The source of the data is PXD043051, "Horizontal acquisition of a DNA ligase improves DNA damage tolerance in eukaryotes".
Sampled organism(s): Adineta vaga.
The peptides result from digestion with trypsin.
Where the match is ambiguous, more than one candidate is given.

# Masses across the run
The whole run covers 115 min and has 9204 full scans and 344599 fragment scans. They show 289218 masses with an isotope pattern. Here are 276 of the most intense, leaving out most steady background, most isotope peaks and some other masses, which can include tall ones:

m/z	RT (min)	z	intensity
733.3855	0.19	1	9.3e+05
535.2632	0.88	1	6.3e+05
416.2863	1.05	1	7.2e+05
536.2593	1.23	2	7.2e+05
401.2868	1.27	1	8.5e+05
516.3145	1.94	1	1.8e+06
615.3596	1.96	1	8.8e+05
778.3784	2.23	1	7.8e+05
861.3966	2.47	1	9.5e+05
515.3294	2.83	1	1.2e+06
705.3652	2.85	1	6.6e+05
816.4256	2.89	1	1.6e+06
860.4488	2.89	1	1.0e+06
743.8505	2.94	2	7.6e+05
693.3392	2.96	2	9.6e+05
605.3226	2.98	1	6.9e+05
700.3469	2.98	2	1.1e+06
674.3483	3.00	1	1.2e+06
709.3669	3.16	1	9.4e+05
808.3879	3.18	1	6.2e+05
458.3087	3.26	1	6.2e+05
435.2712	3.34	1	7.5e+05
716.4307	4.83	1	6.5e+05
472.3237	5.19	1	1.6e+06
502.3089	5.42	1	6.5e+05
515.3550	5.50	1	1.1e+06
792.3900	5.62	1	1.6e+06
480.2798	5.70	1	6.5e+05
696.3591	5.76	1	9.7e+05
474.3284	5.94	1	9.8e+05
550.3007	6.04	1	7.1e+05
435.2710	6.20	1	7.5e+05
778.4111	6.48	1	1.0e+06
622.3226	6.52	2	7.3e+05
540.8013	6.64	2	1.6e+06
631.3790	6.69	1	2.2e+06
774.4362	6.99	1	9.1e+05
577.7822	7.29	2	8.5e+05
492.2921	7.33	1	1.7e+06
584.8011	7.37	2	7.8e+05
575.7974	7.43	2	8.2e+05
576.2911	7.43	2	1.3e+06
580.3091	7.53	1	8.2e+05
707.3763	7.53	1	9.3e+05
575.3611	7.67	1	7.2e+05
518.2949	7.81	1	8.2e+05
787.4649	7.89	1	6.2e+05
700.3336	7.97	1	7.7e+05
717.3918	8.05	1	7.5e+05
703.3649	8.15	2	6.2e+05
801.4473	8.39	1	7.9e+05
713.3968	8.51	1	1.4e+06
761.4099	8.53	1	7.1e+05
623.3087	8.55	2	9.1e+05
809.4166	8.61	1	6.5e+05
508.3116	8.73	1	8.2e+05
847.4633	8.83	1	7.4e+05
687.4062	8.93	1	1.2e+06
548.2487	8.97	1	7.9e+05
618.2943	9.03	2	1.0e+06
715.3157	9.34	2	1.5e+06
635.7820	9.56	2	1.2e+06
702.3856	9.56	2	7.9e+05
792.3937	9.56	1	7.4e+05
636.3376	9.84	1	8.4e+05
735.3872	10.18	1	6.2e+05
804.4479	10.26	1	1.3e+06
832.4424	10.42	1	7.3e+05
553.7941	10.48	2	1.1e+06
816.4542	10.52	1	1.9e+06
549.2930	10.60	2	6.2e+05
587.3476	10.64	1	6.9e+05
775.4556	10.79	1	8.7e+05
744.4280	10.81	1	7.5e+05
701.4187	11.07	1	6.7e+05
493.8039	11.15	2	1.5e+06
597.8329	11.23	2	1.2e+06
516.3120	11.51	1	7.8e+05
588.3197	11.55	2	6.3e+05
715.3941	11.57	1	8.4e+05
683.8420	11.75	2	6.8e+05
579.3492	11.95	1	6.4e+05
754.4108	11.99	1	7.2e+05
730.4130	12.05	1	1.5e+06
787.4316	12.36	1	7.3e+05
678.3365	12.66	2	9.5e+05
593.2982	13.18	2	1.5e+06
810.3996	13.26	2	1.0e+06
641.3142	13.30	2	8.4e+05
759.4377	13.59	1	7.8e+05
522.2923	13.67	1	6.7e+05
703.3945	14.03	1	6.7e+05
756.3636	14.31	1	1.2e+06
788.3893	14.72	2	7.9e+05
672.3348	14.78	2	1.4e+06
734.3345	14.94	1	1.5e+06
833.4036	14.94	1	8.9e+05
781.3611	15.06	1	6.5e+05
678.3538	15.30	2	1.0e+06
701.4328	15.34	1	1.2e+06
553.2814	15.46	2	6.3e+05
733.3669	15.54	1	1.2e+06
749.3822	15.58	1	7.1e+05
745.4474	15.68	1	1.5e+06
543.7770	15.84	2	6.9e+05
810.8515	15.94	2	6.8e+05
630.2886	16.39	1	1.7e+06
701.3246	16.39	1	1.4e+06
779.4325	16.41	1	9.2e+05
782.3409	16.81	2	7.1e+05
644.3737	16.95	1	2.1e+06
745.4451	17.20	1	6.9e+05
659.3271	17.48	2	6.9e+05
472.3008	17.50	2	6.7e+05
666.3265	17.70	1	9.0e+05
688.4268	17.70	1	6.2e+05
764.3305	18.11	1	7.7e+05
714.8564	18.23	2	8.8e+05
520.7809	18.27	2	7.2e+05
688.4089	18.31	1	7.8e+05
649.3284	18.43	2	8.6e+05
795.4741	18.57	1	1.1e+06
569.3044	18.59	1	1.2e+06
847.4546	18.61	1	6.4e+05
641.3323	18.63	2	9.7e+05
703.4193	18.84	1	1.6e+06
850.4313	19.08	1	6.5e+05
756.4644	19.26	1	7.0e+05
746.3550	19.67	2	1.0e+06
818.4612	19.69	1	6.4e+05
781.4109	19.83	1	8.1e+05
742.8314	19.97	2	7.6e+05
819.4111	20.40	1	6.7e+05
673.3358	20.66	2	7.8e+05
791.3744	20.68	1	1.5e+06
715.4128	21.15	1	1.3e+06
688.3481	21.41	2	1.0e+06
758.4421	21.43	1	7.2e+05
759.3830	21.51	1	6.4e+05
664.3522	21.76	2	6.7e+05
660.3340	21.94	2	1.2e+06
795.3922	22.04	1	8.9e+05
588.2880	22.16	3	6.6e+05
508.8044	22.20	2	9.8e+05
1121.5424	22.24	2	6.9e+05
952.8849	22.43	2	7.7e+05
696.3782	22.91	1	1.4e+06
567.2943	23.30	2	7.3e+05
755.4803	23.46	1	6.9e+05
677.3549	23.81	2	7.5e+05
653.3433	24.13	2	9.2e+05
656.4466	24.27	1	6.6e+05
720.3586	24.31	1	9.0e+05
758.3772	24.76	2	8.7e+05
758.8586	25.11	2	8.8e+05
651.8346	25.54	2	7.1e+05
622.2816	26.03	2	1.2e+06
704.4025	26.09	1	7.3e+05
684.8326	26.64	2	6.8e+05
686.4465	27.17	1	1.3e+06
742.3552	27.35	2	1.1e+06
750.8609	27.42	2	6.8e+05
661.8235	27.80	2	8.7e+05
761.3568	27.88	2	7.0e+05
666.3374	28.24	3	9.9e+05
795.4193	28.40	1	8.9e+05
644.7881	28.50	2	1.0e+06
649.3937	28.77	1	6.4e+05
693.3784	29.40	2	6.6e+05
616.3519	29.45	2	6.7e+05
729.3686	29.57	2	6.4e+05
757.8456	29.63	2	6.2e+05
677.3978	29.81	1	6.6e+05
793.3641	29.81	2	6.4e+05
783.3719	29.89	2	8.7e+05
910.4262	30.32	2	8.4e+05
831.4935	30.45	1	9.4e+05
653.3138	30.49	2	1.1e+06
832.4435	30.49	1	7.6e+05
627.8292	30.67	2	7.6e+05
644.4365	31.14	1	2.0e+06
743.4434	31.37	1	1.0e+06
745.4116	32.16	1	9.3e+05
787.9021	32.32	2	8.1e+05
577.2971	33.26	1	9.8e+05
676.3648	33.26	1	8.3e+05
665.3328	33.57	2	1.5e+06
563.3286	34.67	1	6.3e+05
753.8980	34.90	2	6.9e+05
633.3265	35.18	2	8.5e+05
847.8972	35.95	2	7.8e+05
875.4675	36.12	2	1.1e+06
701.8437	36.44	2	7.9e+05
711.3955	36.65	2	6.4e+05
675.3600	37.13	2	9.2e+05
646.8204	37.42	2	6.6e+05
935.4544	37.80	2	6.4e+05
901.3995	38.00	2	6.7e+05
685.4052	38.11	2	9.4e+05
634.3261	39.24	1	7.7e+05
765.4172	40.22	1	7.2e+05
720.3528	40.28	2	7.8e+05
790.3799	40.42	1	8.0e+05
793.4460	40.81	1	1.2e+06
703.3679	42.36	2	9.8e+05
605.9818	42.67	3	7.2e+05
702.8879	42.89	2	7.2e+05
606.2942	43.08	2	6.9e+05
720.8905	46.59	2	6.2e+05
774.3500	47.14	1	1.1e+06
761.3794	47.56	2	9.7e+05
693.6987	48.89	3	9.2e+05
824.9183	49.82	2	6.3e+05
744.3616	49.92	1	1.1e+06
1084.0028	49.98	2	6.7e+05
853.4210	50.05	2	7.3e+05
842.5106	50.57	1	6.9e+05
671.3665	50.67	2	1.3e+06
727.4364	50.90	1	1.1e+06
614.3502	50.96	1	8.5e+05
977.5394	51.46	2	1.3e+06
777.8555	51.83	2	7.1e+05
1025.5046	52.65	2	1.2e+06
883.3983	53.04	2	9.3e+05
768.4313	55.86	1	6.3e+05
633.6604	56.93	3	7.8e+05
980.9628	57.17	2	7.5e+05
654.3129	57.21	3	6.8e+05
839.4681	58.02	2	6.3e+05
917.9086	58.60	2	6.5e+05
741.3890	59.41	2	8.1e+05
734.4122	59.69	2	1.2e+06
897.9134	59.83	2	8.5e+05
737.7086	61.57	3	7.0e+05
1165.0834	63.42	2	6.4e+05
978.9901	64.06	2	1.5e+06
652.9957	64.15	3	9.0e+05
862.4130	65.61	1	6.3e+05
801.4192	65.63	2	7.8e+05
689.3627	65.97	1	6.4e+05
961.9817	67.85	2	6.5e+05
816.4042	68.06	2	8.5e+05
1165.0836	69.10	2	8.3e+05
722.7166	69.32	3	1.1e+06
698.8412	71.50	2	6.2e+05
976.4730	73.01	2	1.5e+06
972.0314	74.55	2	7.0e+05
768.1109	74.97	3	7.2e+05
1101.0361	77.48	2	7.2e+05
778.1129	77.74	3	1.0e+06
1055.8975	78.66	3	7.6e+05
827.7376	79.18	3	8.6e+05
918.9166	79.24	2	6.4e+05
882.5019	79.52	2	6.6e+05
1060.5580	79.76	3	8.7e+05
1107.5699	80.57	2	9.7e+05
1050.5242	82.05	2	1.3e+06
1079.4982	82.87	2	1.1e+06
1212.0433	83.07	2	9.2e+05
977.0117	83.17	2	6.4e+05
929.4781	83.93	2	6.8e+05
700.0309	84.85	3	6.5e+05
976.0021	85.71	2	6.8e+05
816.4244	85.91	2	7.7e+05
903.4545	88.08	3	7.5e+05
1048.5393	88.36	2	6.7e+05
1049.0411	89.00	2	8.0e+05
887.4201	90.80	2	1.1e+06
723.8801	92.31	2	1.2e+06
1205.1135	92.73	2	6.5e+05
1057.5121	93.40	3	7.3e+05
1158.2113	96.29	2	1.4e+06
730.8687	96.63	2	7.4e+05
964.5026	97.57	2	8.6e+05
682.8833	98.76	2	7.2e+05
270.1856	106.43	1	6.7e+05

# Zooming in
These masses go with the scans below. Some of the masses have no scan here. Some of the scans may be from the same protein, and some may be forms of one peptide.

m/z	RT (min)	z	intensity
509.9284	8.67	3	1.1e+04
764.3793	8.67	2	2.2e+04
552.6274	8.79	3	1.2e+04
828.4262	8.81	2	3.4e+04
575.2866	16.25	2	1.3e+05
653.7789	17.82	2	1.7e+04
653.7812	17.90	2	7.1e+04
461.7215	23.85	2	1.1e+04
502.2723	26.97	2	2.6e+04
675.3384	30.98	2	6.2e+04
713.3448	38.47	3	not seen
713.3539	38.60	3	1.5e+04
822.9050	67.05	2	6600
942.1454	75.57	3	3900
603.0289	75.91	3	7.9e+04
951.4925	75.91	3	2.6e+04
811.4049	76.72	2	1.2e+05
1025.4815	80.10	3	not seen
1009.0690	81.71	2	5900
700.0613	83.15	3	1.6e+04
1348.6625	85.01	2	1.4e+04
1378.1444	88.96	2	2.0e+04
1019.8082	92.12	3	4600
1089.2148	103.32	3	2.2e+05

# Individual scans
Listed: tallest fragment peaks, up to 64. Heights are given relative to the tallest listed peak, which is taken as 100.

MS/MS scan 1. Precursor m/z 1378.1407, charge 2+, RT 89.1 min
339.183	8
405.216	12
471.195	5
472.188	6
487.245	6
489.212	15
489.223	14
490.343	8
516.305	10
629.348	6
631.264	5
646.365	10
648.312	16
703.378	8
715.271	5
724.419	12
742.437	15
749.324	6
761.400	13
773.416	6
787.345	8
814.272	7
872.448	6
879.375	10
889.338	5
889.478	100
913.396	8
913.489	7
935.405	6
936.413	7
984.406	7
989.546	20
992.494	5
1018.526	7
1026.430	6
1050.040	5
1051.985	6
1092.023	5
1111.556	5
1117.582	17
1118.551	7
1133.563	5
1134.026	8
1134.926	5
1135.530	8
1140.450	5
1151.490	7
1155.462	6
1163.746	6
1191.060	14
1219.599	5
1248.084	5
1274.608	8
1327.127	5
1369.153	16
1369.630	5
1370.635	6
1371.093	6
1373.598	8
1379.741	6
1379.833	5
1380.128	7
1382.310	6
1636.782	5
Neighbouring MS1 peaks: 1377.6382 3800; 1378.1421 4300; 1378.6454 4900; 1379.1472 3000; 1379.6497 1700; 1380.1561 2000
Peak assignments:
889.478: y(7)
1117.582: y(9)
1369.153: parent-17^2
489.212: b(4)
516.305: y(4)
749.324: b(6)
472.188: b(4)-17
872.448: y(7)-17
1026.430: b(8)
1155.462: b(9)
471.195: b(4)-18
Proposed sequence: C[Carbamidomethyl]TLNPYYNESFTFEVPFEQIQK isolated at M+1 (confidence 0.90)
Protein: C2 domain-containing protein (EDS130_LOCUS501, A0A813MHC3, Adineta ricciae)

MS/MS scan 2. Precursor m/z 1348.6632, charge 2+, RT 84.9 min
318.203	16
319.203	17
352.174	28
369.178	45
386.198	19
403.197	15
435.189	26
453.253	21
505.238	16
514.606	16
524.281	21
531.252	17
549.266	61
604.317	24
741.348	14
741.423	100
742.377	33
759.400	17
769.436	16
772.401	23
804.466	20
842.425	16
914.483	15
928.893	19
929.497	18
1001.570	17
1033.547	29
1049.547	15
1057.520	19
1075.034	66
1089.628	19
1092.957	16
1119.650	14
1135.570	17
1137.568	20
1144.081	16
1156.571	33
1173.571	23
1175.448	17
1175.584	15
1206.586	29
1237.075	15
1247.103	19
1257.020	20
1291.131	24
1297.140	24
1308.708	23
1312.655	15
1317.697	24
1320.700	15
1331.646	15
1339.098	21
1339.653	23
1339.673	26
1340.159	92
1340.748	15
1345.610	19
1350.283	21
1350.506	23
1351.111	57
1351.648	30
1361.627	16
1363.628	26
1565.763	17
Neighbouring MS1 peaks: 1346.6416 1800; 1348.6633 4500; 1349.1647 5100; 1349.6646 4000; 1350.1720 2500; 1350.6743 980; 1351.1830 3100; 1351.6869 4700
Peak assignments: none made
Proposed sequence: none found

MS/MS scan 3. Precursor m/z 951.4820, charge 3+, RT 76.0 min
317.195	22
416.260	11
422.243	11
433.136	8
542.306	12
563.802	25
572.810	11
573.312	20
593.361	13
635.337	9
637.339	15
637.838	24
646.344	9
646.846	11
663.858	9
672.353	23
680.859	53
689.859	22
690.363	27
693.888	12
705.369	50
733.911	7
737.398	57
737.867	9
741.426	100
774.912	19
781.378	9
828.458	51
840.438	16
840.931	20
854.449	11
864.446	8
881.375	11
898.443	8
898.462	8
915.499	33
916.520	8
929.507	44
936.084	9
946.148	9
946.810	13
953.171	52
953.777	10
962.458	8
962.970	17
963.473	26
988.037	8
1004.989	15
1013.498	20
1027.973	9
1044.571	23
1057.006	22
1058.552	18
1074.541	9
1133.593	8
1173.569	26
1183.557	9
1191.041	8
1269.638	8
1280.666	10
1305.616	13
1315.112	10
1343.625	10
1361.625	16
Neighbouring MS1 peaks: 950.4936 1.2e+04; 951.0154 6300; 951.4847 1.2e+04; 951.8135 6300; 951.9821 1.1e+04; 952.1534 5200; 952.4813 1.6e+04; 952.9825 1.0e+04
Peak assignments:
741.426: y(7)
737.398: b(13)-18^2
680.859: b(12)-18^2
828.458: y(8)
915.499: y(9)
690.363: b(12)^2 13C
1173.569: y(11)
637.838: b(11)-17^2
317.195: y(3)
689.859: b(12)^2
774.912: b(14)^2
1058.552: y(10)
840.438: b(15)^2
1361.625: y(13)
637.339: b(11)-18^2
572.810: b(10)^2
416.260: y(4)
646.846: b(11)^2 13C
1343.625: y(13)-18
1074.541: y(20)^2
781.378: y(15)^2
646.344: b(11)^2
737.867: y(14)^2
898.462: y(9)-17
Proposed sequence: K[Methyl]QGITYPIQTFSIGMDE[Methyl]SSPDLVAAR (confidence 0.75); none of these (confidence 0.25)
Protein: a variant or close relative of Asparagine synthetase [glutamine-hydrolyzing] (OKA104_LOCUS9667, A0A813PRN0, Adineta steineri), if the peptide is right

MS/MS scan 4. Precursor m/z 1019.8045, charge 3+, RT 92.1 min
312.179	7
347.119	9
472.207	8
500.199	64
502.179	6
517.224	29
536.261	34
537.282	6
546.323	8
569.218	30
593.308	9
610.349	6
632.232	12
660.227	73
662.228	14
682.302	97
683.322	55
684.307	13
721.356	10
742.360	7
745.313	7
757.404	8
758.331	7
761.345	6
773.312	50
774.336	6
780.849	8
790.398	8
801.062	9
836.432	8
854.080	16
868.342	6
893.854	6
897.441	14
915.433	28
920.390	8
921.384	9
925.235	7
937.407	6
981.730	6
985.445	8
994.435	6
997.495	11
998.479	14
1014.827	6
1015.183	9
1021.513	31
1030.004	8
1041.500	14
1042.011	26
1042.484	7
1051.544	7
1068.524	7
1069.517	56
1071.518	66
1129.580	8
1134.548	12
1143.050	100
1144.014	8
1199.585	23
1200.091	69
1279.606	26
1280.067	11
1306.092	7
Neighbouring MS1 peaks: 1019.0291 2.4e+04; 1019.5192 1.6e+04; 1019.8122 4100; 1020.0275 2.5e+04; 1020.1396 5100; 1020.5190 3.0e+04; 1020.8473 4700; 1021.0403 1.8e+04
Peak assignments:
1143.050: y(20)^2
660.227: b(5)
1071.518: y(9)
500.199: b(4)
1069.517: y(19)^2
773.312: b(6)
536.261: y(9)^2
517.224: int. GIWC[Carbamidomethyl]
915.433: y(23)^3
1279.606: y(22)^2
1199.585: y(21)^2
897.441: y(15)^2
632.232: a(5)
1134.548: y(20)-17^2
997.495: y(17)^2
593.308: y(5)-17
347.119: int. WC[Carbamidomethyl]
920.390: b(7)
985.445: b(17)-17^2
757.404: y(6)
472.207: a(4)
745.313: a(6)
1042.484: b(18)^2
312.179: y(2)
937.407: b(16)^2
610.349: y(5)
Proposed sequence: C[Pyro-carbamidomethyl]GIWC[Carbamidomethyl]IFGSTVDTHQQIPGC[Carbamidomethyl]FNIAHR (confidence 0.35); none of these (confidence 0.65)
Protein: Asparagine synthetase [glutamine-hydrolyzing] (OKA104_LOCUS9667, A0A813PRN0, Adineta steineri), if the peptide is right

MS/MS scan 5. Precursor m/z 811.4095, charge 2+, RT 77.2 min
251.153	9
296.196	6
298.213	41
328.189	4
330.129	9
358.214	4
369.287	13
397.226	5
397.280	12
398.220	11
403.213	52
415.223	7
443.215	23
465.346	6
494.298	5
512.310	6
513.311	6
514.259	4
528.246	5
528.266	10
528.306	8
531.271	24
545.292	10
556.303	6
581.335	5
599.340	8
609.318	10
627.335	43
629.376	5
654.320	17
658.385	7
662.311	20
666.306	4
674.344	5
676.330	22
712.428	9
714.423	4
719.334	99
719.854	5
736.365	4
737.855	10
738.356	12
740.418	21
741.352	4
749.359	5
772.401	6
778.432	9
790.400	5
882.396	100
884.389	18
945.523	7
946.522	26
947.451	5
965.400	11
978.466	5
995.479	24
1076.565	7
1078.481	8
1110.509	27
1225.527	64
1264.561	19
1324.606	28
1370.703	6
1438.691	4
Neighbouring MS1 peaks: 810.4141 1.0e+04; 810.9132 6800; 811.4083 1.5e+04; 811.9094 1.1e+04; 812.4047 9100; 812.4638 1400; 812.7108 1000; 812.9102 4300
Peak assignments:
882.396: y(7)
719.334: y(6)
1225.527: y(10)
403.213: y(3)
627.335: b(6)
298.213: b(3)
1324.606: y(11)
1110.509: y(9)
531.271: y(4)
995.479: y(8)
443.215: int. IVDD
740.418: b(7)
662.311: y(5)
369.287: a(4)
397.280: b(4)
330.129: int. VDD
712.428: a(7)
599.340: a(6)
512.310: b(5)
494.298: b(5)-18
328.189: int. IVD
Proposed sequence: LAIVDDIYGMQPMR (confidence 0.99)
Protein: Asparagine synthetase [glutamine-hydrolyzing] (OKA104_LOCUS9667, A0A813PRN0, Adineta steineri)

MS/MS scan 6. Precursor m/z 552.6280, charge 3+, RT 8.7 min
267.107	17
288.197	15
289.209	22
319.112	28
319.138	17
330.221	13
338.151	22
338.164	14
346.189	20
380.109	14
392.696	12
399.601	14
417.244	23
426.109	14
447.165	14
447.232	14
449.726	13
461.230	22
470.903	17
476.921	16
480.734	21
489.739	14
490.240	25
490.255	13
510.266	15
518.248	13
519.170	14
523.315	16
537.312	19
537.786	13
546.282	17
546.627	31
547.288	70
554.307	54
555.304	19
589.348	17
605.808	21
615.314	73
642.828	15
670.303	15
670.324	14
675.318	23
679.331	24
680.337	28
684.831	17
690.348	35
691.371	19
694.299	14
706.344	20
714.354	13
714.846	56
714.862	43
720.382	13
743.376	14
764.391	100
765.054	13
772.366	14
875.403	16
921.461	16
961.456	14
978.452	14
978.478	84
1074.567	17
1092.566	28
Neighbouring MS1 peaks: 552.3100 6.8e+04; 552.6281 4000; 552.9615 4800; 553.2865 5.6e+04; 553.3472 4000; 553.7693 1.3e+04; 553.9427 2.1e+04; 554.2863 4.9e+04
Peak assignments: none made
Proposed sequence: not identified

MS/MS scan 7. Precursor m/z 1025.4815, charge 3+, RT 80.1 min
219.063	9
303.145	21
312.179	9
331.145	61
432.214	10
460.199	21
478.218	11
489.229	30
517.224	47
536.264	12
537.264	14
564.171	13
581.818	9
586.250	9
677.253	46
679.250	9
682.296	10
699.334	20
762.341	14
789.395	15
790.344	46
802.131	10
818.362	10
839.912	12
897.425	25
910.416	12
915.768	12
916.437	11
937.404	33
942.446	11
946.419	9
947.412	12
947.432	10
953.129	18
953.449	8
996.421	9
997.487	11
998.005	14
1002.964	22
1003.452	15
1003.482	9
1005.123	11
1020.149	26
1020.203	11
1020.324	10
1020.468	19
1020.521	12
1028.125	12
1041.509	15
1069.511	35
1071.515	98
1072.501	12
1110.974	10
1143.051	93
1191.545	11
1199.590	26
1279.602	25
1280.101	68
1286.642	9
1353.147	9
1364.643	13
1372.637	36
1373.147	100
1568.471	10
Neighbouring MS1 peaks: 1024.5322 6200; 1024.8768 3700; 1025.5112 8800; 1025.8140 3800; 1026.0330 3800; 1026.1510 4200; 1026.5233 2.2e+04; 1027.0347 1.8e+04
Peak assignments:
1373.147: b(24)-18^2
1071.515: y(9)
1143.051: y(20)^2
1280.101: y(22)^2 13C
331.145: b(3)
517.224: b(4)
790.344: b(6)
677.253: b(5)
1372.637: y(23)^2
1069.511: y(19)^2
937.404: b(7)
489.229: a(4)
1199.590: y(21)^2
1279.602: y(22)^2
897.425: y(15)^2
460.199: int. IWC[Carbamidomethyl]
303.145: a(3)
953.129: y(24)^3
789.395: y(13)^2
762.341: a(6)
839.912: y(14)^2
536.264: y(9)^2
997.487: y(17)^2
312.179: y(2)
Proposed sequence: C[Carbamidomethyl]GIWC[Carbamidomethyl]IFGSTVDTHQQIPGC[Carbamidomethyl]FNIAHR (confidence 0.90)
Protein: Asparagine synthetase [glutamine-hydrolyzing] (OKA104_LOCUS9667, A0A813PRN0, Adineta steineri)

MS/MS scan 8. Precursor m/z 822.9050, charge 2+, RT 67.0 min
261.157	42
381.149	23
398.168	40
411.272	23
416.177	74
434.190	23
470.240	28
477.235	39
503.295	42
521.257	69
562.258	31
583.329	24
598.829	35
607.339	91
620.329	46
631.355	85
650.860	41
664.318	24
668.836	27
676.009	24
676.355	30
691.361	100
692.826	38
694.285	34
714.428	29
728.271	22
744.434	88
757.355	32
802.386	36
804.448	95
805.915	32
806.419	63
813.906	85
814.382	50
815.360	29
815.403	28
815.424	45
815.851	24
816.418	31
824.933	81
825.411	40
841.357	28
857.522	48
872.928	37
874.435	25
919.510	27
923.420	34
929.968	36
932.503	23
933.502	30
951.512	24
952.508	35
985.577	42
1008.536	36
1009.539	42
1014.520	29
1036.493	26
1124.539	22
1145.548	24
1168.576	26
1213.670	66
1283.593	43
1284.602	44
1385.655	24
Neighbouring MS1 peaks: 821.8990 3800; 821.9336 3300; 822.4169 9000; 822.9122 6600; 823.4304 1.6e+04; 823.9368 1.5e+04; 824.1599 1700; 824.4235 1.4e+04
Peak assignments:
691.361: y(7)
804.448: y(8)
813.906: parent-18^2
521.257: y(5)
814.382: parent-17^2
620.329: y(6)
1284.602: y(12) 13C
1283.593: y(12)
1009.539: y(10) 13C
261.157: b(2)
477.235: b(4)
692.826: y(13)^2
1008.536: y(10)
694.285: b(6)
757.355: y(14)-18^2
933.502: y(9)-18
841.357: b(7)
1168.576: y(11)
951.512: y(9)
1124.539: b(10)
Proposed sequence: IFTDC[Carbamidomethyl]GFLAVSSEAK (confidence 0.99)
Protein: Asparagine synthetase [glutamine-hydrolyzing] (OKA104_LOCUS9667, A0A813PRN0, Adineta steineri)

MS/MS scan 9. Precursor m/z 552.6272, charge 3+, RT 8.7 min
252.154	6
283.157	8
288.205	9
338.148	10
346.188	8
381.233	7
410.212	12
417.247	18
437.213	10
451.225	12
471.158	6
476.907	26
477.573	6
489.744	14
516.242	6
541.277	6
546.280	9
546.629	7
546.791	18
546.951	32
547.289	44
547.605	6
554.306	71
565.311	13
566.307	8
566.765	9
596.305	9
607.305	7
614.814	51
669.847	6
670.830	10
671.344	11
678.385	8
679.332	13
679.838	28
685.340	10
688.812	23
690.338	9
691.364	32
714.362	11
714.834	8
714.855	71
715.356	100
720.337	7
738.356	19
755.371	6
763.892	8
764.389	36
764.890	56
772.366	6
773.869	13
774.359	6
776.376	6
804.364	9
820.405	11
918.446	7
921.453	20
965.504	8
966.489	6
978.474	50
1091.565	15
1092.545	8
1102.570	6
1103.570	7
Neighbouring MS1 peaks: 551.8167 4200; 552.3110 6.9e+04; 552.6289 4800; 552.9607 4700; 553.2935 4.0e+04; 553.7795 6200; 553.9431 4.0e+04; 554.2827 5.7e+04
Peak assignments: none made
Proposed sequence: no confident match

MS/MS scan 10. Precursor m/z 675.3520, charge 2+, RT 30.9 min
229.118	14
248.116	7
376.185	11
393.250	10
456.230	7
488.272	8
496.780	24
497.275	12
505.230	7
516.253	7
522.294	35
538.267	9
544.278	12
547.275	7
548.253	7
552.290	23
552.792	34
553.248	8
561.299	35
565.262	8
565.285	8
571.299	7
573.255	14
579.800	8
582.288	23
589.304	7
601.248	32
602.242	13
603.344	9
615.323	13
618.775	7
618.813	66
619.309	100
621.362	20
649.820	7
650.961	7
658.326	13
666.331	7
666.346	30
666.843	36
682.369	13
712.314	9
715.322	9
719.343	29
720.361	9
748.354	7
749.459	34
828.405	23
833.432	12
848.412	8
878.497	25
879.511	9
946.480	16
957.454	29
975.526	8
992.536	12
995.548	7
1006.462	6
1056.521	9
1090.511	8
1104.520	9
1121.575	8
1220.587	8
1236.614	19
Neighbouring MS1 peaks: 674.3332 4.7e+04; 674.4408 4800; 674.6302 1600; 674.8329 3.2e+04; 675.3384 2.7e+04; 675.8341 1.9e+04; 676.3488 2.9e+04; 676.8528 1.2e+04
Peak assignments:
619.309: y(10)^2 13C
618.813: y(10)^2
666.843: parent-17^2
561.299: y(9)^2
522.294: y(4)
552.792: y(9)-17^2
749.459: y(6)
601.248: b(5)
666.346: parent-18^2
957.454: b(8)
878.497: y(7)
496.780: y(8)^2
552.290: y(9)-18^2
828.405: b(7)
621.362: y(5)
1236.614: y(10)
229.118: b(2)
573.255: a(5)
992.536: y(8)
376.185: int. VEF
393.250: y(3)
1104.520: b(9)
603.344: y(5)-18
712.314: b(6)-17
975.526: y(8)-17
1121.575: y(9)
Proposed sequence: LDENEKVEFVK (confidence 0.99)
Protein: Asparagine synthetase [glutamine-hydrolyzing] (OKA104_LOCUS9667, A0A813PRN0, Adineta steineri)

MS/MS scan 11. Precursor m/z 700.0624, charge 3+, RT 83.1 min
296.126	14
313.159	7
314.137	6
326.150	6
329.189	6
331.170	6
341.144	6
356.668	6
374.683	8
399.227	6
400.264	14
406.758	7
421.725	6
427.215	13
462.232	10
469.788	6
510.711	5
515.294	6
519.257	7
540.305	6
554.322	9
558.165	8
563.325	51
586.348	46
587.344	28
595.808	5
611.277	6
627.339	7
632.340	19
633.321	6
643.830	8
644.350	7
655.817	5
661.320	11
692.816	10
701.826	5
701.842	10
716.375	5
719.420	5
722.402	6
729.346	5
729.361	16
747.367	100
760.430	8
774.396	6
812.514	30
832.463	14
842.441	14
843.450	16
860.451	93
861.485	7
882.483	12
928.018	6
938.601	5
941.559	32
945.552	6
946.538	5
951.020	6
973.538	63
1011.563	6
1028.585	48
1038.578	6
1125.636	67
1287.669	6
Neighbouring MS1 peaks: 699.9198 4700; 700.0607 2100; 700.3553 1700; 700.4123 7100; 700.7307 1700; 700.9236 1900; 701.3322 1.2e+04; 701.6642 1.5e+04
Peak assignments:
747.367: b(7)
860.451: b(8)
1125.636: y(9)
973.538: b(9)
563.325: y(9)^2
1028.585: y(8)
586.348: y(4)
941.559: y(7)
812.514: y(6)
632.340: b(6)
729.361: b(7)-18
842.441: b(8)-18
296.126: int. PSE-18
400.264: y(3)
462.232: b(4)
554.322: y(9)-18^2
643.830: b(12)^2
406.758: y(6)^2
519.257: b(5)
540.305: int. PSEIL
399.227: int. GLDL
928.018: b(16)^2
314.137: int. PSE
1011.563: y(8)-17
421.725: b(8)-18^2
Proposed sequence: KAFDGLDLIPSEILWRPK (confidence 0.99)
Protein: Asparagine synthetase [glutamine-hydrolyzing] (OKA104_LOCUS9667, A0A813PRN0, Adineta steineri)

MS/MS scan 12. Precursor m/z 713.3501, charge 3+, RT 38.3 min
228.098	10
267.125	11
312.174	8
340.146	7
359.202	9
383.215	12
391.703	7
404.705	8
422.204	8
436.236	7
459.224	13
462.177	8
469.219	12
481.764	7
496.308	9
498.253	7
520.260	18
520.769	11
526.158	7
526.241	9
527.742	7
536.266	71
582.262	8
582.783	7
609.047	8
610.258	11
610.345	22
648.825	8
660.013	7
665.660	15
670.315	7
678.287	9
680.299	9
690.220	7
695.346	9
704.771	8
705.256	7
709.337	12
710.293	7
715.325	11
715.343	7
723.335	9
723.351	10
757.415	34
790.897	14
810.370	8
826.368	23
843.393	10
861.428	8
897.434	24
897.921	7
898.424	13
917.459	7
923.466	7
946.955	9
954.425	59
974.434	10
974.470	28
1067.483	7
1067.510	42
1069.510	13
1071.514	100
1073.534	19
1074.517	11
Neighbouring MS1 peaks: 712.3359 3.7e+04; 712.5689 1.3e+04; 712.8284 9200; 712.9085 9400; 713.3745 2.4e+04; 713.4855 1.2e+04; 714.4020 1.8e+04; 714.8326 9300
Against scan 7, this peptide measures about 936.39 Da lighter. The peaks in common include scan 7's y(2), y(9), y(9)^2 and y(15)^2.
Peak assignments:
1071.514: y(9)
536.266: y(9)^2
954.425: b(9)
1067.510: b(10)
757.415: y(6)
974.470: y(8)
897.434: y(15)^2
826.368: b(8)
610.345: y(5)
459.224: y(7)^2
1069.510: parent^2
383.215: y(3)
228.098: b(3)-18
946.955: y(16)^2
680.299: b(7)-18
496.308: y(4)
462.177: int. PGC[Carbamidomethyl]F
312.174: y(2)
527.742: y(9)-17^2
917.459: y(7)
582.783: b(11)^2
Proposed sequence: GSTVDTHQQIPGC[Carbamidomethyl]FNIAHR (confidence 0.99)
Protein: Asparagine synthetase [glutamine-hydrolyzing] (OKA104_LOCUS9667, A0A813PRN0, Adineta steineri)

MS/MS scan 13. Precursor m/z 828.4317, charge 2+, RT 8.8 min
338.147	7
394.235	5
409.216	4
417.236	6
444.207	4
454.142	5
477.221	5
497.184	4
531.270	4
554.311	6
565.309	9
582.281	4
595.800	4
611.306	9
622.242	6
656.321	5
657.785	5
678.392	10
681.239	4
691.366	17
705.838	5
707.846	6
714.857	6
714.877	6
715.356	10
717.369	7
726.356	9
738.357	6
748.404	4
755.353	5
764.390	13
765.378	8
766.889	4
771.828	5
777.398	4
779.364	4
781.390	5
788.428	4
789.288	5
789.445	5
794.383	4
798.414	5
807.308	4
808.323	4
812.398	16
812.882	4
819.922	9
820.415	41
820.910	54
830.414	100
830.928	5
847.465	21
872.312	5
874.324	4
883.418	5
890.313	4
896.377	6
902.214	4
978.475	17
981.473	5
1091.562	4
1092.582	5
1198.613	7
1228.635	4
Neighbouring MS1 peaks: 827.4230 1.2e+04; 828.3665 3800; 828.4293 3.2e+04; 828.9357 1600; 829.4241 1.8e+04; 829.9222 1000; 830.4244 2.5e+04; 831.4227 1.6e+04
Peak assignments:
820.415: y(6)
691.366: y(5)
978.475: y(8)
764.390: y(13)^2
678.392: b(6)
715.356: y(12)^2 13C
819.922: parent-17^2
611.306: b(11)-18^2
565.309: b(5)
338.147: int. AD[Methyl]H
714.857: y(12)^2
554.311: y(4)
705.838: y(12)-18^2
1228.635: y(10)
1091.562: y(9)
Proposed sequence: KVAD[Methyl]HLGTEHHEIR (confidence 0.90)
Protein: Asparagine synthetase [glutamine-hydrolyzing] (OKA104_LOCUS9667, A0A813PRN0, Adineta steineri)

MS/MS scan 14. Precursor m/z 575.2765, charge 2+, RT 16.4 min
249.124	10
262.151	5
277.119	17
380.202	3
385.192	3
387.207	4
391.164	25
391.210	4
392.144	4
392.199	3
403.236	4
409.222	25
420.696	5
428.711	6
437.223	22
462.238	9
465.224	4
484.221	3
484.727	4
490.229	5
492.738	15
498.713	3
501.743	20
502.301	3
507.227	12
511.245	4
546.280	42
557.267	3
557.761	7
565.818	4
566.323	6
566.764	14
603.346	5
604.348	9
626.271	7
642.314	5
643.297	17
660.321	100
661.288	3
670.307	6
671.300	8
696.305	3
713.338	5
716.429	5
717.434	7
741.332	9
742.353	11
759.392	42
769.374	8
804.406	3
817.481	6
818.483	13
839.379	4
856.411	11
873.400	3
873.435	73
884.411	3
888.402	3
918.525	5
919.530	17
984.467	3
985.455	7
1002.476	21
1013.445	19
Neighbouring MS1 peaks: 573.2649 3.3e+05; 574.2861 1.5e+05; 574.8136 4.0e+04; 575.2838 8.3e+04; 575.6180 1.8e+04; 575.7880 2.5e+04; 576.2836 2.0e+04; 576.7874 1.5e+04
Peak assignments:
660.321: y(5)
873.435: y(7)
759.392: y(6)
546.280: y(4)
391.164: b(3)
409.222: y(3)
437.223: y(7)^2
1002.476: y(8)
501.743: y(8)^2
643.297: y(5)-17
277.119: b(2)
492.738: y(8)-18^2
566.764: parent-17^2
856.411: y(7)-17
249.124: a(2)
741.332: b(6)
462.238: a(4)
985.455: y(8)-17
428.711: y(7)-17^2
642.314: y(5)-18
713.338: a(6)
490.229: b(4)
262.151: y(2)
465.224: int. NVNH
391.210: y(3)-18
380.202: y(6)^2
392.199: y(3)-17
984.467: y(8)-18
888.402: b(7)
Proposed sequence: FENVNHFSR (confidence 0.99)
Protein: a variant or close relative of Asparagine synthetase [glutamine-hydrolyzing] (OKA104_LOCUS9667, A0A813PRN0, Adineta steineri)
Likely interfering peptide: TQTTITVQGAK, charge 2, m/z 574.32; its peaks: y(5) 502.301, y(6) 603.346, y(7) 716.429, y(8) 817.481, y(9) 918.525

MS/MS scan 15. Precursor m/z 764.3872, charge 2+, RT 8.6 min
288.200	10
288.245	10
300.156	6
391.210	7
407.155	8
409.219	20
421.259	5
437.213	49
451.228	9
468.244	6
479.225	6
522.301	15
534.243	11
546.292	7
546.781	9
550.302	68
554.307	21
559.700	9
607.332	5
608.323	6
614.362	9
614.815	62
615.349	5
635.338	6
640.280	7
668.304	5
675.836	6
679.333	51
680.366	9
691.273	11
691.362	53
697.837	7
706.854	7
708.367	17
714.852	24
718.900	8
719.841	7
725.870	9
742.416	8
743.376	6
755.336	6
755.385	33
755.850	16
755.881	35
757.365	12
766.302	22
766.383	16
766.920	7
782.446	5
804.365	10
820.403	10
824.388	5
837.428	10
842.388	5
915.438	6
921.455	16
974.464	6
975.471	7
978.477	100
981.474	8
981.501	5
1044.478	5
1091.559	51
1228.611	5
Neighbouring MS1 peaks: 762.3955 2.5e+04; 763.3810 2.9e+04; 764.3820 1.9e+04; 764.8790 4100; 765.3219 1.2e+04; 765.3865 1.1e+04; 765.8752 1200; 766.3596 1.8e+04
Peak assignments: none made
Proposed sequence: no reliable match

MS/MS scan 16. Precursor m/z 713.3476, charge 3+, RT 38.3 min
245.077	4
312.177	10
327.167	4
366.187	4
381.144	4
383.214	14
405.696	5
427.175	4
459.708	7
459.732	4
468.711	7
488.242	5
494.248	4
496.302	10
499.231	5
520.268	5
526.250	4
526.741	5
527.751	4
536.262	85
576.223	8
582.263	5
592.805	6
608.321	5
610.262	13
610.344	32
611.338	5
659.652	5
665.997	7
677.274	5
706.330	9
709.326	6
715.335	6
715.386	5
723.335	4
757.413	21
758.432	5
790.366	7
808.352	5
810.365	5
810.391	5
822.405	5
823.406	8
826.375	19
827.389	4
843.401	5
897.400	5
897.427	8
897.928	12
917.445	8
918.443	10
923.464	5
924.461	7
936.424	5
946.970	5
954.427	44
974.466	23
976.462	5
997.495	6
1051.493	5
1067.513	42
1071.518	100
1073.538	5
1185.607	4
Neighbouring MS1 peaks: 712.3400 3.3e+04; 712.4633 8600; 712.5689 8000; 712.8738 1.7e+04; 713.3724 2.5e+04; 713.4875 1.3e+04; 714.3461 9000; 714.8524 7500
The same precursor as scan 12 and at about the same time. The peaks in common include that scan's y(5), y(6), y(7), y(8), y(9), y(9)^2, y(15)^2 and y(16)^2.
Peak assignments:
1071.518: y(9)
536.262: y(9)^2
954.427: b(9)
1067.513: b(10)
610.344: y(5)
974.466: y(8)
757.413: y(6)
826.375: b(8)
383.214: y(3)
897.928: y(15)^2 13C
496.302: y(4)
918.443: y(7) 13C
312.177: y(2)
917.445: y(7)
897.427: y(15)^2
576.223: int. PGC[Carbamidomethyl]FN
468.711: b(9)-18^2
592.805: y(10)^2
997.495: y(17)^2
946.970: y(16)^2
936.424: b(9)-18
808.352: b(8)-18
366.187: y(3)-17
327.167: b(4)-18
527.751: y(9)-17^2
Proposed sequence: GSTVDTHQQIPGC[Carbamidomethyl]FNIAHR (confidence 0.99)
Protein: Asparagine synthetase [glutamine-hydrolyzing] (OKA104_LOCUS9667, A0A813PRN0, Adineta steineri)

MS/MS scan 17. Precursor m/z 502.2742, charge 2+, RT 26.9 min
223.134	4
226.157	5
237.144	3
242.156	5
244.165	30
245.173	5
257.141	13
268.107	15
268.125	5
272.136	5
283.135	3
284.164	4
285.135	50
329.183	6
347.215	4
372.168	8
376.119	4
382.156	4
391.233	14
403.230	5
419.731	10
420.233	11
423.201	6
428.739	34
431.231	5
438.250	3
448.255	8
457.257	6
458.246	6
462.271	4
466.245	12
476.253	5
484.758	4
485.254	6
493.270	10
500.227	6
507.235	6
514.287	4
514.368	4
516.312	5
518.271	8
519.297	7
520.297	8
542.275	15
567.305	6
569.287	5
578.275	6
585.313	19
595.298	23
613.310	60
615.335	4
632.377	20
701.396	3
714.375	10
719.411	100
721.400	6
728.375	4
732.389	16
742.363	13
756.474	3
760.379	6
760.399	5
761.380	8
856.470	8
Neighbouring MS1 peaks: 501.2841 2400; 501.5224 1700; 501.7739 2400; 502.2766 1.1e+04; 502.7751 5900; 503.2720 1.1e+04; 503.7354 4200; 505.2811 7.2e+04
Peak assignments: none made
Proposed sequence: unassigned

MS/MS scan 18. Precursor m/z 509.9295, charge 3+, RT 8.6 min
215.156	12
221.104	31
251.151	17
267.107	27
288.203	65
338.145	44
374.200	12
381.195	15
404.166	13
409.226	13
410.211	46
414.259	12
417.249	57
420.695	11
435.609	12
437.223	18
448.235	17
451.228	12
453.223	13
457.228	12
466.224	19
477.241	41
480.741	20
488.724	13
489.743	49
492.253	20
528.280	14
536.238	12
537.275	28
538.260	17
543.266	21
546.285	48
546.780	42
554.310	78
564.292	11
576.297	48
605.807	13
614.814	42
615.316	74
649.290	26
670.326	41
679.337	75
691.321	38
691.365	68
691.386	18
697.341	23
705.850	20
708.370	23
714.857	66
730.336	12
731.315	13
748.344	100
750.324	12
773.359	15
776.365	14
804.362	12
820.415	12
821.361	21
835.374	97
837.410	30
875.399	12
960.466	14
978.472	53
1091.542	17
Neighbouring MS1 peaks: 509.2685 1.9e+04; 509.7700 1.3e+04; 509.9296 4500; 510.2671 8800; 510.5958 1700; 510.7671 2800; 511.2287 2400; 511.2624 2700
Peak assignments: none made
Proposed sequence: no confident match

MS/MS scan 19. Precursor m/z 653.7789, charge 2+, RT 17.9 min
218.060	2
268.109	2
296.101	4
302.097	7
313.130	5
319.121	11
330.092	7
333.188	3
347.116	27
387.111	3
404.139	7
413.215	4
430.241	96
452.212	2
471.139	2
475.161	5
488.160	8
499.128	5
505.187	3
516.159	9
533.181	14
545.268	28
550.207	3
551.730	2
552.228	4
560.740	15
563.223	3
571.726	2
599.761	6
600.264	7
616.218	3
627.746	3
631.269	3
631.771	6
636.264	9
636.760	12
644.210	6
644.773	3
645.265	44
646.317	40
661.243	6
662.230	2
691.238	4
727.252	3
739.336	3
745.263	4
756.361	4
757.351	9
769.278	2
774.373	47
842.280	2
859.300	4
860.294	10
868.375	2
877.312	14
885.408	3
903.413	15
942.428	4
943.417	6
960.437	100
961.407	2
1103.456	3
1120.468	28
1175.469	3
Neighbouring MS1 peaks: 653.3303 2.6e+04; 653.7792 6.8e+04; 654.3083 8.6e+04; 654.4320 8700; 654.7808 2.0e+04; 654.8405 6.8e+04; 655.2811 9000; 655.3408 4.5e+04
Peak assignments:
960.437: y(9)
430.241: y(4)
774.373: y(7)
645.265: parent-17^2
646.317: y(6)
545.268: y(5)
1120.468: y(10)
347.116: b(2)
560.740: y(10)^2
903.413: y(8)
877.312: b(7)
533.181: b(4)
319.121: a(2)
860.294: b(7)-17
757.351: y(7)-17
404.139: b(3)
644.210: b(5)-17
943.417: y(9)-17
661.243: b(5)
475.161: int. C[Carbamidomethyl]GEQ
942.428: y(9)-18
745.263: b(6)-17
859.300: b(7)-18
413.215: y(4)-17
756.361: y(7)-18
552.228: y(10)-17^2
885.408: y(8)-18
505.187: a(4)
333.188: y(3)
644.773: parent-18^2
452.212: y(8)^2
218.060: int. C[Carbamidomethyl]G
551.730: y(10)-18^2
Proposed sequence: WC[Carbamidomethyl]GEQTDPSAR (confidence 0.99)
Protein: a variant or close relative of Asparagine synthetase [glutamine-hydrolyzing] (OKA104_LOCUS9667, A0A813PRN0, Adineta steineri)

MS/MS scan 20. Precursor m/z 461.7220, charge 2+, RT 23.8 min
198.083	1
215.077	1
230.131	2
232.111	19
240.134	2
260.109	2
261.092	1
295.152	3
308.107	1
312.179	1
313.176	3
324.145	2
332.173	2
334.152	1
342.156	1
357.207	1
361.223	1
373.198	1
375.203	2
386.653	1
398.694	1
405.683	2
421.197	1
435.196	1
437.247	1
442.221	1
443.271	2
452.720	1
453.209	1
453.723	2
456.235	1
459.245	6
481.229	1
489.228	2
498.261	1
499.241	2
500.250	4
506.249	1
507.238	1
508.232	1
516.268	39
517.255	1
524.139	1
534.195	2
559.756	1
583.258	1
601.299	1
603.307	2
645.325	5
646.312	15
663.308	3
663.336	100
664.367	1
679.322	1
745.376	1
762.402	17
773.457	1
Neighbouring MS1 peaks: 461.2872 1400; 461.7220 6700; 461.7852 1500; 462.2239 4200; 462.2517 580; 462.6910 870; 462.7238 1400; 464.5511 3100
Peak assignments:
663.336: y(5)
516.268: y(4)
232.111: a(2)
762.402: y(6)
646.312: y(5)-17
459.245: y(3)
295.152: y(2)-17
260.109: b(2)
489.228: int. FGFH
499.241: y(4)-17
332.173: y(5)^2
442.221: y(3)-17
312.179: y(2)
745.376: y(6)-17
342.156: int. GFH
453.209: parent-17^2
498.261: y(4)-18
452.720: parent-18^2
373.198: y(6)-17^2
Proposed sequence: C[Carbamidomethyl]VFGFHR (confidence 0.99)
Protein: Asparagine synthetase [glutamine-hydrolyzing] (OKA104_LOCUS9667, A0A813PRN0, Adineta steineri)

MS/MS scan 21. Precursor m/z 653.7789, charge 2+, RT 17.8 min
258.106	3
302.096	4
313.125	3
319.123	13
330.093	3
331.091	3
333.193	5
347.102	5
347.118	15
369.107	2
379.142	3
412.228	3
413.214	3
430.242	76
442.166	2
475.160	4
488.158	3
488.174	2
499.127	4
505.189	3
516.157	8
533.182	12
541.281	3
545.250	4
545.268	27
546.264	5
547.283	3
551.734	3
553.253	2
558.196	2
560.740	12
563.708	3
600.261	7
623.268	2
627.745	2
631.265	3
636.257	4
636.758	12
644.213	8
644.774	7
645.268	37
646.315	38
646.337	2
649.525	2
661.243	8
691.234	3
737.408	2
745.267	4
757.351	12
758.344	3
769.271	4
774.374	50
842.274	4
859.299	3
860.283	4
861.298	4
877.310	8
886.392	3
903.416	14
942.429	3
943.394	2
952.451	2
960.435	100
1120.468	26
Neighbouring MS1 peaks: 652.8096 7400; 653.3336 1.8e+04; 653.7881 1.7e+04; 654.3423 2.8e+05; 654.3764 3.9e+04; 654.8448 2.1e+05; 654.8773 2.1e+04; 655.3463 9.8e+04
The same precursor as scan 19 and at about the same time. Recurring here: that scan's y(4), y(5), y(6), y(7), y(8), y(9), y(10) and y(10)^2.
Peak assignments:
960.435: y(9)
430.242: y(4)
774.374: y(7)
646.315: y(6)
645.268: parent-17^2
545.268: y(5)
1120.468: y(10)
347.118: b(2)
903.416: y(8)
319.123: a(2)
560.740: y(10)^2
757.351: y(7)-17
533.182: b(4)
644.213: b(5)-17
661.243: b(5)
877.310: b(7)
644.774: parent-18^2
347.102: int. C[Carbamidomethyl]GE
333.193: y(3)
745.267: b(6)-17
860.283: b(7)-17
475.160: int. C[Carbamidomethyl]GEQ
942.429: y(9)-18
551.734: y(10)-18^2
859.299: b(7)-18
505.189: a(4)
413.214: y(4)-17
886.392: y(8)-17
412.228: y(4)-18
Proposed sequence: WC[Carbamidomethyl]GEQTDPSAR (confidence 0.99)
Protein: a variant or close relative of Asparagine synthetase [glutamine-hydrolyzing] (OKA104_LOCUS9667, A0A813PRN0, Adineta steineri)

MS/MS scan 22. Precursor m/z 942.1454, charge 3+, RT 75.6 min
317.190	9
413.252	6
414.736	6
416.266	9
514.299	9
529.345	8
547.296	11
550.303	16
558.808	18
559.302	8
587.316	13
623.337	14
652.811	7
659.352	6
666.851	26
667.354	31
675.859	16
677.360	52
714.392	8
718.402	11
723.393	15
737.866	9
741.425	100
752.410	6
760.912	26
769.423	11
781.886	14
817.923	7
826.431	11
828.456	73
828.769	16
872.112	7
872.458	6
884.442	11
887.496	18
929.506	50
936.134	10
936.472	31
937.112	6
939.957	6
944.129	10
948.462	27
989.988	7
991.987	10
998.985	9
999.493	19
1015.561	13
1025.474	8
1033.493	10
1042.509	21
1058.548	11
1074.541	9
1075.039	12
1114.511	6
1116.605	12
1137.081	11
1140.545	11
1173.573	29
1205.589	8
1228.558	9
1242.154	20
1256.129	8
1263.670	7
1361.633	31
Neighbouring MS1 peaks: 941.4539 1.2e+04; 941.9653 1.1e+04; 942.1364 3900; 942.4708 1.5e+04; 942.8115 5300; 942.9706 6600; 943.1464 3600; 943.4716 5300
Peak assignments: none made
Proposed sequence: unassigned

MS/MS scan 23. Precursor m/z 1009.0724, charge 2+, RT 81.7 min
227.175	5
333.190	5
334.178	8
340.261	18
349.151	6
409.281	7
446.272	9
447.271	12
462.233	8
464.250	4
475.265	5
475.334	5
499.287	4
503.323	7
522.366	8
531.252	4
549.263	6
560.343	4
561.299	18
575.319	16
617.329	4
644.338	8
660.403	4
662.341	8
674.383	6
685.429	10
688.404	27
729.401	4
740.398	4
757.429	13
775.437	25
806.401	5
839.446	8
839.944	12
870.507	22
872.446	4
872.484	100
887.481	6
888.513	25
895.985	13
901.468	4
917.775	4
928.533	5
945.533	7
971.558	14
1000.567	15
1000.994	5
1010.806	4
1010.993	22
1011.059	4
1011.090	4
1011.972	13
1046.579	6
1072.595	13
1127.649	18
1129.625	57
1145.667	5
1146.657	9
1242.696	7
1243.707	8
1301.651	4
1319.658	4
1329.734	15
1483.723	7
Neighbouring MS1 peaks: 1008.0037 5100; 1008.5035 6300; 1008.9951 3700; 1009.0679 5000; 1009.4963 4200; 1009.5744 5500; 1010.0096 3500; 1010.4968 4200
Peak assignments:
872.484: y(8)
1129.625: y(11)
688.404: b(6)
775.437: b(7)
888.513: b(8)
870.507: b(8)-18
1127.649: b(11)-18
340.261: b(3)
561.299: y(5)
1000.567: parent-17^2
1329.734: y(13)
971.558: y(9)
1072.595: y(10)
757.429: b(7)-18
895.985: y(17)^2
839.944: y(16)^2 13C
446.272: y(4)
462.233: int. LYGQ
1243.707: b(12) 13C
334.178: int. LYG
839.446: y(16)^2
945.533: b(9)
503.323: b(4)
1242.696: b(12)
887.481: y(17)-17^2
674.383: y(6)
1046.579: b(10)
349.151: int. YGQ
1145.667: b(11)
227.175: b(2)
333.190: y(3)
729.401: y(14)^2
560.343: b(5)
Proposed sequence: IILYGQSIGTVPTIDLASR (confidence 0.99)
Protein: palmitoyl-protein hydrolase (EDS130_LOCUS17346, A0A814KBX6, Adineta ricciae)

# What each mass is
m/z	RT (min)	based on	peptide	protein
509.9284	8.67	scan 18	unassigned	-
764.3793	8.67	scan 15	unassigned	-
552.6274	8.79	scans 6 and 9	unassigned	-
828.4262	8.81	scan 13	KVAD[Methyl]HLGTEHHEIR	Asparagine synthetase [glutamine-hydrolyzing] (A0A813PRN0)
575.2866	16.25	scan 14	FENVNHFSR	a variant or close relative of Asparagine synthetase [glutamine-hydrolyzing] (A0A813PRN0)
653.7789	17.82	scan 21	WC[Carbamidomethyl]GEQTDPSAR	a variant or close relative of Asparagine synthetase [glutamine-hydrolyzing] (A0A813PRN0)
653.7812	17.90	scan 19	WC[Carbamidomethyl]GEQTDPSAR	a variant or close relative of Asparagine synthetase [glutamine-hydrolyzing] (A0A813PRN0)
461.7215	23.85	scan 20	C[Carbamidomethyl]VFGFHR	Asparagine synthetase [glutamine-hydrolyzing] (A0A813PRN0)
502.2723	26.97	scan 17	unassigned	-
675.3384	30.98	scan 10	LDENEKVEFVK	Asparagine synthetase [glutamine-hydrolyzing] (A0A813PRN0)
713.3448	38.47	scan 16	GSTVDTHQQIPGC[Carbamidomethyl]FNIAHR	Asparagine synthetase [glutamine-hydrolyzing] (A0A813PRN0)
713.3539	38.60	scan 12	GSTVDTHQQIPGC[Carbamidomethyl]FNIAHR	Asparagine synthetase [glutamine-hydrolyzing] (A0A813PRN0)
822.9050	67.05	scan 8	IFTDC[Carbamidomethyl]GFLAVSSEAK	Asparagine synthetase [glutamine-hydrolyzing] (A0A813PRN0)
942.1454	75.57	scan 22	unassigned	-
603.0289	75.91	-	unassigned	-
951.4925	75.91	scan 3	K[Methyl]QGITYPIQTFSIGMDE[Methyl]SSPDLVAAR (uncertain)	a variant or close relative of Asparagine synthetase [glutamine-hydrolyzing] (A0A813PRN0), if the peptide is right
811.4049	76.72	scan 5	LAIVDDIYGMQPMR	Asparagine synthetase [glutamine-hydrolyzing] (A0A813PRN0)
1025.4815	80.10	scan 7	C[Carbamidomethyl]GIWC[Carbamidomethyl]IFGSTVDTHQQIPGC[Carbamidomethyl]FNIAHR	Asparagine synthetase [glutamine-hydrolyzing] (A0A813PRN0)
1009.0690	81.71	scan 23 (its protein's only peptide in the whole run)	IILYGQSIGTVPTIDLASR	palmitoyl-protein hydrolase (A0A814KBX6) (rests on one peptide)
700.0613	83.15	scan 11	KAFDGLDLIPSEILWRPK	Asparagine synthetase [glutamine-hydrolyzing] (A0A813PRN0)
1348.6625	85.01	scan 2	unassigned	-
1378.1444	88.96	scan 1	C[Carbamidomethyl]TLNPYYNESFTFEVPFEQIQK isolated at M+1	C2 domain-containing protein (A0A813MHC3)
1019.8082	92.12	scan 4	C[Pyro-carbamidomethyl]GIWC[Carbamidomethyl]IFGSTVDTHQQIPGC[Carbamidomethyl]FNIAHR (only a guess)	Asparagine synthetase [glutamine-hydrolyzing] (A0A813PRN0), if the peptide is right
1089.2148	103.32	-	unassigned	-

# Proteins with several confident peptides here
- Scans 5, 7, 8, 10, 11, 12, 13, 14, 16, 19, 20 and 21: 10 peptides of Asparagine synthetase [glutamine-hydrolyzing] (OKA104_LOCUS9667, A0A813PRN0, Adineta steineri) or of its close relatives. Scans 3 and 4 may belong here too.